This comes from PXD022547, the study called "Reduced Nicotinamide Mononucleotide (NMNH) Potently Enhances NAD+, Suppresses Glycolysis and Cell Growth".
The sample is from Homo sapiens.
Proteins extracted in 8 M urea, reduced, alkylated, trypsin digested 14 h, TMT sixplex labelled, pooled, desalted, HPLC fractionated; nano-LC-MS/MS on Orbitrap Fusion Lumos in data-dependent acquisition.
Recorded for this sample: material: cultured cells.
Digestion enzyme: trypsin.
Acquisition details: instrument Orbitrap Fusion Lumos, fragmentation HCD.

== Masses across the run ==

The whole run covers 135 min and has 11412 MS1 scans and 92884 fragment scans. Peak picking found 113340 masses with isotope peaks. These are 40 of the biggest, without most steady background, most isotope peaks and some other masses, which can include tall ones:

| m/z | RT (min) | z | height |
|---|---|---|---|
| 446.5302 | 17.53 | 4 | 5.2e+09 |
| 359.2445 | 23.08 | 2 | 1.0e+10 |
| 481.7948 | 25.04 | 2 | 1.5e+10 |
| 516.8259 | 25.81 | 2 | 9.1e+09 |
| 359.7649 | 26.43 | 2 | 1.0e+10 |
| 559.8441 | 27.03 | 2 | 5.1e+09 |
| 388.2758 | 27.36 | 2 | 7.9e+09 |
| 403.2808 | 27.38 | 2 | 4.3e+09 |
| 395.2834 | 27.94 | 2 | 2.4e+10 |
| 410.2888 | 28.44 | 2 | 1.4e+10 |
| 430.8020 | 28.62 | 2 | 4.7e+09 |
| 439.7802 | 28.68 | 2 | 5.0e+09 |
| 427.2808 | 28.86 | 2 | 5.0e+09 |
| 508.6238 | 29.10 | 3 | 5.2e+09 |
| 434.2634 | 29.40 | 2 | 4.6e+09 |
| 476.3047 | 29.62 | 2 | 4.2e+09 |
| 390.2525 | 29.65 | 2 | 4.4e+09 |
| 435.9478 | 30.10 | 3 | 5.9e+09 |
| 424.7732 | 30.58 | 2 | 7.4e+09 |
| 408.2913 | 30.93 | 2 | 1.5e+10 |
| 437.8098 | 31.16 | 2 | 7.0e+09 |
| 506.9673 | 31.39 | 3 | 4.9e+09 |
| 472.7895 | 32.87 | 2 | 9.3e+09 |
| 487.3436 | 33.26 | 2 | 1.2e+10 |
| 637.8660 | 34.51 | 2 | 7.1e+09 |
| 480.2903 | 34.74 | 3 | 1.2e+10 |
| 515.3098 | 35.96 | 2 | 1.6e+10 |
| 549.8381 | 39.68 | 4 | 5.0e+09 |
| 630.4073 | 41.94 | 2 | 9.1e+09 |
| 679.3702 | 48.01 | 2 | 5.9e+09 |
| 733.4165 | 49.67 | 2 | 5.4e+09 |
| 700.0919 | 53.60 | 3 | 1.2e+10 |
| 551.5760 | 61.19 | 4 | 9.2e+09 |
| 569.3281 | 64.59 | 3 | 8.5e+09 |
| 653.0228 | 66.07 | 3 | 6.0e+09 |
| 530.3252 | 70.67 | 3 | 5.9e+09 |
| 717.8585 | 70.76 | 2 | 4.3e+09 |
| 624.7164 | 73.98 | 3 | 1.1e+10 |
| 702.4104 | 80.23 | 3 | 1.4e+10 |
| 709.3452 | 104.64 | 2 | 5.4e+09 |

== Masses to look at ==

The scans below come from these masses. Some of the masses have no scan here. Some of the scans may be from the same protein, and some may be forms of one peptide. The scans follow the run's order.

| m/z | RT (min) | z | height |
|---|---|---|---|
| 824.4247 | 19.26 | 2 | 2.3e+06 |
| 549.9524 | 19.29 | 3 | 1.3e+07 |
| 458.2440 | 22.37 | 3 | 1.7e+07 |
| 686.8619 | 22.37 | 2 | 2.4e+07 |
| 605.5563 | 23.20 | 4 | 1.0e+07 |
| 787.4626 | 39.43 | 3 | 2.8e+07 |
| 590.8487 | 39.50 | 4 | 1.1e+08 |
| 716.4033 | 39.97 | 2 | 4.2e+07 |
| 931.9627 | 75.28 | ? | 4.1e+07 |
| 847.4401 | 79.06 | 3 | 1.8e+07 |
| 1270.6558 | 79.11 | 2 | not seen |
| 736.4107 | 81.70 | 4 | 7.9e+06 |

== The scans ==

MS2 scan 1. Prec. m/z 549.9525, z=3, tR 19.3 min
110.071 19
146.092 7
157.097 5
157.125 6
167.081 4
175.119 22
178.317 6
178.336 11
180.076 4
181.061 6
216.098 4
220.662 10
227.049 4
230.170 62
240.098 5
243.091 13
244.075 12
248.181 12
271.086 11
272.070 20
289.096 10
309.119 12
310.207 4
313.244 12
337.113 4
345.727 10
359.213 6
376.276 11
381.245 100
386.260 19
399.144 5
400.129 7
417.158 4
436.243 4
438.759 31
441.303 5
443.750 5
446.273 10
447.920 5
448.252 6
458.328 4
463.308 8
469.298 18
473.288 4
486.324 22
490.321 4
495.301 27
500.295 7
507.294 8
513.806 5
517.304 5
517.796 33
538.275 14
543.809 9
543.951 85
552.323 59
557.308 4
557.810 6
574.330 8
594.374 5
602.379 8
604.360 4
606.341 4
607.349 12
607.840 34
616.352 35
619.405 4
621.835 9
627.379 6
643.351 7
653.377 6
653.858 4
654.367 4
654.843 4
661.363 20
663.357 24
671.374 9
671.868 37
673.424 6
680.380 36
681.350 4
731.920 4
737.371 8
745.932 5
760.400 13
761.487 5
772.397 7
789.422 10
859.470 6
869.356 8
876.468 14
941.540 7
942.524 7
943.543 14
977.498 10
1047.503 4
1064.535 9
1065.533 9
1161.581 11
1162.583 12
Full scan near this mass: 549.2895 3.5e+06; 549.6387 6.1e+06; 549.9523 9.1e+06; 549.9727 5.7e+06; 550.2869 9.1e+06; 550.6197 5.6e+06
Fragment annotation: y1 +R at 175.12, y3 +SK[+229.1629] at 619.41, y3++ at 310.21, y4++ +A at 345.73, y5 +A at 761.49, y5++ at 381.25, y6++ +D at 438.76, y7++ +L at 495.30, y8++ +N at 552.32, y9++ +Q at 616.35, y10++ +Q at 680.38, y11++ +C[+57.0215] at 760.40, b2 +QC[+57.0215] at 289.10, b3 +Q at 417.16, b11++ at 737.37, y3-NH3 at 602.38, y4-NH3 at 673.42, y8-NH3++ at 543.81, y9-H2O++ at 607.35, y9-NH3++ at 607.84, y10-H2O++ at 671.37, y10-NH3++ at 671.87, b2-H2O at 271.09, b2-NH3 at 272.07, b3-H2O at 399.14, b3-NH3 at 400.13, b7-H2O at 869.36, precursor-H2O+++ at 543.95, tag ion at 230.17
Proposed peptides:
- QC[+57.0215]QQNLDAASK[+229.1629]R, almost certain, 99%
From: Mitotic spindle assembly checkpoint protein MAD1 (MAD1L1, Q9Y6D9)

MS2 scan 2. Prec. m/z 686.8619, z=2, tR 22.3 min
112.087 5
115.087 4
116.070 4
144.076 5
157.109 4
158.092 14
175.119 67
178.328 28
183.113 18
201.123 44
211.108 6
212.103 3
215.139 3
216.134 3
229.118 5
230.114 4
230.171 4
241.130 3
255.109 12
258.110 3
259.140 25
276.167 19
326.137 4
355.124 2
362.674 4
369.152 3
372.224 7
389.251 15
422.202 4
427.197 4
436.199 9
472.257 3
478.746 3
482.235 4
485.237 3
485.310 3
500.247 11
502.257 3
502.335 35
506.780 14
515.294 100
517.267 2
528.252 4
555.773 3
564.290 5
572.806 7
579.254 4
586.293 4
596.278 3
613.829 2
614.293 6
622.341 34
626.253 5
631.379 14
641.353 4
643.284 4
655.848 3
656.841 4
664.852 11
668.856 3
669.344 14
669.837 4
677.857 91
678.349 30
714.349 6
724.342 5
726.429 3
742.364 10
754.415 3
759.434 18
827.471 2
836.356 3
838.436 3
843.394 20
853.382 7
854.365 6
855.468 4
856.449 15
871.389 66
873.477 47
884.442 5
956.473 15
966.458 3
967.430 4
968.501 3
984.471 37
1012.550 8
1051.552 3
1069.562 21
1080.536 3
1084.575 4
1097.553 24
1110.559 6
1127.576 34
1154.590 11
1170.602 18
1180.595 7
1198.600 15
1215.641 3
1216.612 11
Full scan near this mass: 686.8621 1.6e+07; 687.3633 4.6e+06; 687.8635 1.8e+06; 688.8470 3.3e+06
Fragment annotation: y1 +R at 175.12, y2 +T at 276.17, y3 +L at 389.25, y4 +L at 502.34, y5 +E at 631.38, y6 +Q at 759.43, y7 +N at 873.48, y8++ +R at 515.29, y9++ +D at 572.81, y10++ +V at 622.34, b2 +EV at 229.12, b4 +DR at 500.25, b5 +N at 614.29, b7 +QE at 871.39, b7++ at 436.20, b8 +L at 984.47, b9 +L at 1097.55, b10 +T at 1198.60, y1-H2O at 157.11, y1-NH3 at 158.09, y2-NH3 at 259.14, y3-NH3 at 372.22, y4-NH3 at 485.31, y7-H2O at 855.47, y7-NH3 at 856.45, y8-NH3 at 1012.55, y8-NH3++ at 506.78, y9-NH3 at 1127.58, y9-NH3++ at 564.29, y10-NH3++ at 613.83, b2-H2O at 211.11, b3-H2O at 326.14, b4-H2O at 482.24, b5-H2O at 596.28, b6-H2O at 724.34, b6-H2O++ at 362.67, b7-H2O at 853.38, b7-NH3 at 854.37, b7-H2O++ at 427.20, b8-H2O at 966.46, b9-NH3 at 1080.54, b10-H2O at 1180.60, a2 at 201.12, a5 at 586.29, a7 at 843.39, a8 at 956.47, a9 at 1069.56, precursor-H2O++ at 677.86, precursor-NH3++ at 678.35, internal LT at 215.14, internal QE-CO at 230.11, internal QE at 258.11, internal NQEL at 485.24, internal RNQE at 528.25, R-NH3 immonium at 112.09
Proposed peptides:
- EVDRNQELLTR, almost certain, 99%
From: Mitotic spindle assembly checkpoint protein MAD1 (MAD1L1, Q9Y6D9)

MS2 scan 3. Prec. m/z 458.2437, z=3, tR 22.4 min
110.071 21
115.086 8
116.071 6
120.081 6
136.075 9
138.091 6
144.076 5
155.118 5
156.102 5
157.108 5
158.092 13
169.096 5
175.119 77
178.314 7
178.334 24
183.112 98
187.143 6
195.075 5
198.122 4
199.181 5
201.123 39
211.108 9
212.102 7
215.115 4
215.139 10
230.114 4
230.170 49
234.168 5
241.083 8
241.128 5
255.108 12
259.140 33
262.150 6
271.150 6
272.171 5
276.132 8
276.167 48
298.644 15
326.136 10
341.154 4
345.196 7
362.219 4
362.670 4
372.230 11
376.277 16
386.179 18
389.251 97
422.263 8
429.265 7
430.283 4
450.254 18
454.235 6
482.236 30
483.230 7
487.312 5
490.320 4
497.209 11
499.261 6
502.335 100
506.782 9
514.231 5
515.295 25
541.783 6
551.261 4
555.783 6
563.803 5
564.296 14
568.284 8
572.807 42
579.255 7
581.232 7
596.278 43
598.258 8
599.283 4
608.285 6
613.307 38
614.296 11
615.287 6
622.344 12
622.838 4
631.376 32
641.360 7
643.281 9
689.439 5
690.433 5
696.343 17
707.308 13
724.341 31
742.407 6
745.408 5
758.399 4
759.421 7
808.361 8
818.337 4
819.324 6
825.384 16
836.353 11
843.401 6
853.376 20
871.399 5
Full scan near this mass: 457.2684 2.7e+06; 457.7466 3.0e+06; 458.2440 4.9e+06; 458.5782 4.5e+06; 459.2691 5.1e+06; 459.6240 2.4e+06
Same neutral mass as scan 2, at another charge and at about the same time. Shared peaks include scan 2's y1, y2, y3, y4, y5, y8++, y9++ and y10++.
Fragment annotation: y1 +R at 175.12, y2 +T at 276.17, y3 +L at 389.25, y4 +L at 502.34, y5 +E at 631.38, y8++ +RNQ at 515.30, y9++ +D at 572.81, y10++ +V at 622.34, b5 at 614.30, b7 +QE at 871.40, y1-H2O at 157.11, y1-NH3 at 158.09, y2-NH3 at 259.14, y3-NH3 at 372.23, y6-NH3 at 742.41, y8-NH3++ at 506.78, y9-H2O++ at 563.80, y9-NH3++ at 564.30, b2-H2O at 211.11, b3-H2O at 326.14, b4-H2O at 482.24, b5-H2O at 596.28, b5-H2O++ at 298.64, b6-H2O at 724.34, b6-H2O++ at 362.67, b7-H2O at 853.38, a2 at 201.12, a7 at 843.40, internal LT-CO at 187.14, internal LT at 215.14, internal RN at 271.15, internal DRN at 386.18
Proposed peptides:
- EVDRNQELLTR, almost certain, 99%
From: Mitotic spindle assembly checkpoint protein MAD1 (MAD1L1, Q9Y6D9)

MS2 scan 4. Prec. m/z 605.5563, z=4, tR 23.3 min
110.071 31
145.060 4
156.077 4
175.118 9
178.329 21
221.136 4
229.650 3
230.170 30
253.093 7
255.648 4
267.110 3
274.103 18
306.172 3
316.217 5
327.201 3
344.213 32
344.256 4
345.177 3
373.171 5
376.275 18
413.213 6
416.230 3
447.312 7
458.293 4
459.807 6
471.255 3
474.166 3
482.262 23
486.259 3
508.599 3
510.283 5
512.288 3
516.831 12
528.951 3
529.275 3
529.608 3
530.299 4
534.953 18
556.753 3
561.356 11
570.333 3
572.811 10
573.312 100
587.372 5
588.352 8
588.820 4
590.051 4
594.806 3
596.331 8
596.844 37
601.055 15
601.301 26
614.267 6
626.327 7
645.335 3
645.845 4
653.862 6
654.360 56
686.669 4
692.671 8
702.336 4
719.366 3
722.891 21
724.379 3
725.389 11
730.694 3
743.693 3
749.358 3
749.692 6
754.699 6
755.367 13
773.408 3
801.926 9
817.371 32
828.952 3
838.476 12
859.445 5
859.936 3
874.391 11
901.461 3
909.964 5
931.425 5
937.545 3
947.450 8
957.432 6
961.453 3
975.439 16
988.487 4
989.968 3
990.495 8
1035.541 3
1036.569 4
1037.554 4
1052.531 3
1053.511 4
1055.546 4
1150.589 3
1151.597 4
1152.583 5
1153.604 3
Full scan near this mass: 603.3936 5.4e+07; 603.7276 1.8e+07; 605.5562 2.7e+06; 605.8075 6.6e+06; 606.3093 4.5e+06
Fragment annotation: y1 +K[+229.1629] at 376.28, y2 +A at 447.31, y3 +N at 561.36, y4++ +K[+229.1629] at 459.81, y5++ +N at 516.83, y6++ +C[+57.0215] at 596.84, y7++ +D at 654.36, y8++ +H at 722.89, y8+++ at 482.26, y9++ +T at 773.41, y10++ +G at 801.93, y10+++ at 534.95, y11++ +D at 859.45, y12++ +T at 909.96, y13++ +C[+57.0215] at 989.97, y14+++ +P at 692.67, b1 +[+229.1629]-N at 344.21, b3 +PC[+57.0215] at 601.30, b4 +T at 702.34, b5 +D at 817.37, b6 +G at 874.39, b7 +T at 975.44, b8++ +H at 556.75, b9++ +D at 614.27, y7-NH3++ at 645.85, b7-H2O at 957.43, a1 at 316.22, a7 at 947.45, precursor-H2O++++ at 601.06, internal HD at 253.09, internal TDG at 274.10, internal PC[+57.0215]TD at 474.17, H immonium at 110.07, tag ion at 230.17
Proposed peptides:
- [+229.1629]-NPC[+57.0215]TDGTHDC[+57.0215]NK[+229.1629]NAK[+229.1629], almost certain, 99%
From: Thrombospondin-1 (THBS1, P07996)

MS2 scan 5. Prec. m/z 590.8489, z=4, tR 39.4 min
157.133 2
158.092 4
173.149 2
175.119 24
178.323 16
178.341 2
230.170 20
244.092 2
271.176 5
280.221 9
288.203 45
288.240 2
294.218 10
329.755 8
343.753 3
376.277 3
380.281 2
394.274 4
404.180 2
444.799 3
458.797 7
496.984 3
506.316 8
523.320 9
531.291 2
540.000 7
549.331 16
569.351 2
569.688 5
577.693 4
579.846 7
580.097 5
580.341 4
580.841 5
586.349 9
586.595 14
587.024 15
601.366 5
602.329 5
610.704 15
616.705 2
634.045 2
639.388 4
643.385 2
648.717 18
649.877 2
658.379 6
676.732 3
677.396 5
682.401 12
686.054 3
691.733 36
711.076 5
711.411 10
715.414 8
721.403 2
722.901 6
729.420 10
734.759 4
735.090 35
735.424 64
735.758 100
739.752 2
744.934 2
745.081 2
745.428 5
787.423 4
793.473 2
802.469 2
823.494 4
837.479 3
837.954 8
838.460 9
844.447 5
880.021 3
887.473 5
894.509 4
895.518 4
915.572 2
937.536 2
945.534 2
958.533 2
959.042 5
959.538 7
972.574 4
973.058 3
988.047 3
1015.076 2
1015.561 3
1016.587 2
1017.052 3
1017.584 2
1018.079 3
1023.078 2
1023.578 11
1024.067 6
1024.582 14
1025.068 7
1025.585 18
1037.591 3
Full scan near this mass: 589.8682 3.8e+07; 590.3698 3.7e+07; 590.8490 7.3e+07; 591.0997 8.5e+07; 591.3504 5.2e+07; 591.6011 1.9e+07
Fragment annotation: y1 +R at 175.12, y2 +L at 288.20, y4 +NE at 531.29, y5 +A at 602.33, y6 +L at 715.41, y7 +E at 844.45, y8++ +K[+229.1629] at 601.37, y9++ +N at 658.38, y10++ +E at 722.90, y11++ +E at 787.42, y12++ +T at 837.95, y13++ +V at 887.47, b1++ +[+229.1629]-K[+229.1629] at 294.22, b2++ +V at 343.75, b3++ +T at 394.27, b4++ +E at 458.80, b5++ +E at 523.32, b6++ +N at 580.34, b7+++ +K[+229.1629] at 506.32, b8++ +E at 823.49, b8+++ at 549.33, b9+++ +L at 587.02, b10+++ +A at 610.70, b11++ +N at 972.57, b11+++ at 648.72, b12+++ +E at 691.73, b13+++ +L at 729.42, y1-NH3 at 158.09, y2-NH3 at 271.18, precursor-H2O++++ at 586.35, precursor-NH3++++ at 586.60, tag ion at 230.17, b6++ isotope at 580.84, y12++ isotope at 838.46
Proposed peptides:
- [+229.1629]-K[+229.1629]VTEENK[+229.1629]ELANELR, almost certain, 99%
From: Thrombospondin-1 (THBS1, P07996)

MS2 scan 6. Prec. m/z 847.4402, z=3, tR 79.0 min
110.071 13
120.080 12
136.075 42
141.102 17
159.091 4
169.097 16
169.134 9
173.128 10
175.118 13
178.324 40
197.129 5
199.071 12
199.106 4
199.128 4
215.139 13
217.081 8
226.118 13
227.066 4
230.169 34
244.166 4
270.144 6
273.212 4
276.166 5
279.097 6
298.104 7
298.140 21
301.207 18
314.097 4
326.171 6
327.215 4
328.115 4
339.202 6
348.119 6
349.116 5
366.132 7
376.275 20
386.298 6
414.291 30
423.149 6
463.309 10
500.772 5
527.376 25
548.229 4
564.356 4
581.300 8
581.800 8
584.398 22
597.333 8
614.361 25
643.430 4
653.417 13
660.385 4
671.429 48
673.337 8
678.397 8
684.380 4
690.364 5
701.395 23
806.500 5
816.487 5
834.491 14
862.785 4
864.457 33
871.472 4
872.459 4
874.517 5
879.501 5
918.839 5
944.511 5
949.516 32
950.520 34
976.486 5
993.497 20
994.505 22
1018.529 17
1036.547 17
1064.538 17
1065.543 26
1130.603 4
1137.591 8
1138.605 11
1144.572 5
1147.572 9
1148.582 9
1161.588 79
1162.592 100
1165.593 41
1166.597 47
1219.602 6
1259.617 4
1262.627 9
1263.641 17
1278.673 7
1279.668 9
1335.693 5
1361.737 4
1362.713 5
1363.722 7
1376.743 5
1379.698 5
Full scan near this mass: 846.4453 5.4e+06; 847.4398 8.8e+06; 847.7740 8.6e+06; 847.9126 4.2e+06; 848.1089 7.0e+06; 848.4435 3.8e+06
Fragment annotation: y1 +R at 175.12, y2 +T at 276.17, y5 +PQL at 614.36, y6 +S at 701.40, y7 +Y at 864.46, y8 +E at 993.50, y9 +A at 1064.54, y10 +P at 1161.59, y10++ at 581.30, y11 +T at 1262.63, b1 +[+229.1629]-A at 301.21, b2 +I at 414.29, b3 +L at 527.38, b4 +G at 584.40, b5 +S at 671.43, b6 +Y at 834.49, b7 +D at 949.52, b8 +S at 1036.55, b9 +E at 1165.59, b10 +L at 1278.67, y5-NH3 at 597.33, y10-NH3 at 1144.57, b5-H2O at 653.42, b6-H2O at 816.49, b8-H2O at 1018.53, b9-H2O at 1147.57, a1 at 273.21, a2 at 386.30, a5 at 643.43, a6 at 806.50, a9 at 1137.59, internal PA-CO at 141.10, internal PA at 169.10, internal LT-H2O at 197.13, internal SE-H2O at 199.07, internal TP at 199.11, internal LT at 215.14, internal SE at 217.08, internal PQ at 226.12, internal TPA at 270.14, internal YD at 279.10, internal PAE at 298.14, internal PQL at 339.20, internal SYD-H2O at 348.12, internal SYD at 366.13, internal GSYD at 423.15, Y immonium at 136.08, tag ion at 230.17, y10++ isotope at 581.80, b7 isotope at 950.52, y8 isotope at 994.51, b9-H2O isotope at 1148.58, y10 isotope at 1162.59, b9 isotope at 1166.60, b10 isotope at 1279.67
Proposed peptides:
- [+229.1629]-AILGSYDSELTPAEYSPQLTR, almost certain, 99%
From: Mitotic spindle assembly checkpoint protein MAD1 (MAD1L1, Q9Y6D9)

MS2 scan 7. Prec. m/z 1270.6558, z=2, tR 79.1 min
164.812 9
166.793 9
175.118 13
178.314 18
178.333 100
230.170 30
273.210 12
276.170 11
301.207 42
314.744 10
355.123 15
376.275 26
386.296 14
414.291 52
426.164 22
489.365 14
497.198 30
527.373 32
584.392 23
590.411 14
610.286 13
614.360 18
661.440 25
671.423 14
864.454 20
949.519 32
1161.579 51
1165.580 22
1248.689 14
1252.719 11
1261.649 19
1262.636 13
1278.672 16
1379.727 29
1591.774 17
The same neutral mass as scan 6, at another charge and at about the same time. Shared peaks include scan 6's b9, b10, y1, y2, y5, y7, y10 and y11.
Fragment annotation: y1 +R at 175.12, y2 +T at 276.17, y5 +PQL at 614.36, y7 +YS at 864.45, y10 +PAE at 1161.58, y11 +T at 1262.64, y14 +SEL at 1591.77, b1 +[+229.1629]-A at 301.21, b2 +I at 414.29, b3 +L at 527.37, b4 +G at 584.39, b5 +S at 671.42, b7 +YD at 949.52, b9 +SE at 1165.58, b10 +L at 1278.67, b11 +T at 1379.73, a1 at 273.21, a2 at 386.30, precursor-H2O++ at 1261.65, tag ion at 230.17
Proposed peptides:
- [+229.1629]-AILGSYDSELTPAEYSPQLTR, almost certain, 99%
From: Mitotic spindle assembly checkpoint protein MAD1 (MAD1L1, Q9Y6D9)

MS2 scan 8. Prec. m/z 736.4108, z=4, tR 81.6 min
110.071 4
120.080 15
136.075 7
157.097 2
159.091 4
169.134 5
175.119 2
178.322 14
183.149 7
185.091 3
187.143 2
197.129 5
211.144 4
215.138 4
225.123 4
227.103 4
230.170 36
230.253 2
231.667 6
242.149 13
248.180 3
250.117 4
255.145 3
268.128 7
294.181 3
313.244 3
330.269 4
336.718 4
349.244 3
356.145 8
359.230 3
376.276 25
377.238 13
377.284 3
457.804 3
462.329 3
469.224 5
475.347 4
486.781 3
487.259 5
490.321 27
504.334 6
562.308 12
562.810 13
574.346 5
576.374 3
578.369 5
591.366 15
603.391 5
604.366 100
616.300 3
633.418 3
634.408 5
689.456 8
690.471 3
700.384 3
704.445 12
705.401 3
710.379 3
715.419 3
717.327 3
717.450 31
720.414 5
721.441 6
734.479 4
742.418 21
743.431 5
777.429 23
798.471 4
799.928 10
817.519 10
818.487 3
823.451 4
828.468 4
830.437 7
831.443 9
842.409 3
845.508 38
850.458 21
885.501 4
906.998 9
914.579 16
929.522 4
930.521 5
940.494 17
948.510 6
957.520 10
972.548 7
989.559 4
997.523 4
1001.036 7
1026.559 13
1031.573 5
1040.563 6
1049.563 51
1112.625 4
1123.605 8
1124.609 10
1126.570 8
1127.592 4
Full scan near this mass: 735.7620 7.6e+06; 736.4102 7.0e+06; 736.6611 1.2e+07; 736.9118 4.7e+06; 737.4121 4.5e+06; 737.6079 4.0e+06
Fragment annotation: y1 +K[+229.1629] at 376.28, y2 +Q at 504.33, y3 +S at 591.37, y4 +E at 720.41, y5 +G at 777.43, y6 +Y at 940.49, y7 +W at 1126.57, y8++ +K[+229.1629] at 742.42, y9++ +D at 799.93, y10++ +T at 850.46, y11++ +L at 907.00, y12++ +T at 957.52, y13++ +S at 1001.04, y14++ +P at 1049.56, b1 +[+229.1629]-F at 377.24, b2 +I at 490.32, b3 +N at 604.37, b4 +L at 717.45, b5 +Q at 845.51, y12-H2O++ at 948.51, y14-H2O++ at 1040.56, b8-H2O at 1112.63, a1 at 349.24, a2 at 462.33, a3 at 576.37, a4 at 689.46, internal PS-CO at 157.10, internal PS at 185.09, internal TL-CO at 187.14, internal TL-H2O at 197.13, internal TL at 215.14, internal LQ at 242.15, F immonium at 120.08, Y immonium at 136.08, W immonium at 159.09, tag ion at 230.17
Proposed peptides:
- [+229.1629]-FINLQPSTLTDK[+229.1629]WYGESQK[+229.1629], almost certain, 99%
From: Outer mitochondrial transmembrane helix translocase (ATAD1, Q8NBU5)

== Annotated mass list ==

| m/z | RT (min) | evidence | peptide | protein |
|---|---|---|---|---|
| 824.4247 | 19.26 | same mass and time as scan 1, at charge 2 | QC[+57.0215]QQNLDAASK[+229.1629]R | MAD1L1 |
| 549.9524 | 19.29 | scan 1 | QC[+57.0215]QQNLDAASK[+229.1629]R | MAD1L1 |
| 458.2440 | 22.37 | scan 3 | EVDRNQELLTR | MAD1L1 |
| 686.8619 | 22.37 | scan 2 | EVDRNQELLTR | MAD1L1 |
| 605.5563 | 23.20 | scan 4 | [+229.1629]-NPC[+57.0215]TDGTHDC[+57.0215]NK[+229.1629]NAK[+229.1629] | THBS1 |
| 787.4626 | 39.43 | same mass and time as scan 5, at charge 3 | [+229.1629]-K[+229.1629]VTEENK[+229.1629]ELANELR | THBS1 |
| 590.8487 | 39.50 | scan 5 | [+229.1629]-K[+229.1629]VTEENK[+229.1629]ELANELR | THBS1 |
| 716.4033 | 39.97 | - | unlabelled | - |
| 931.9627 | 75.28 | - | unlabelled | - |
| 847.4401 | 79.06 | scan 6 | [+229.1629]-AILGSYDSELTPAEYSPQLTR | MAD1L1 |
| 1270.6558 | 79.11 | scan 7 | [+229.1629]-AILGSYDSELTPAEYSPQLTR | MAD1L1 |
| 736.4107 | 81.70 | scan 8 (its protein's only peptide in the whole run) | [+229.1629]-FINLQPSTLTDK[+229.1629]WYGESQK[+229.1629] | ATAD1 (rests on one peptide) |

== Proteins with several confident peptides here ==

- Scans 1, 2, 3, 6 and 7: 3 peptides of Mitotic spindle assembly checkpoint protein MAD1 (MAD1L1, Q9Y6D9). These scans cover residues 99-109, 133-144 and 413-433 of its 718 residues.
- Scans 4 and 5: 2 peptides of Thrombospondin-1 (THBS1, P07996). These scans cover residues 300-313 and 648-662 of its 1170 residues.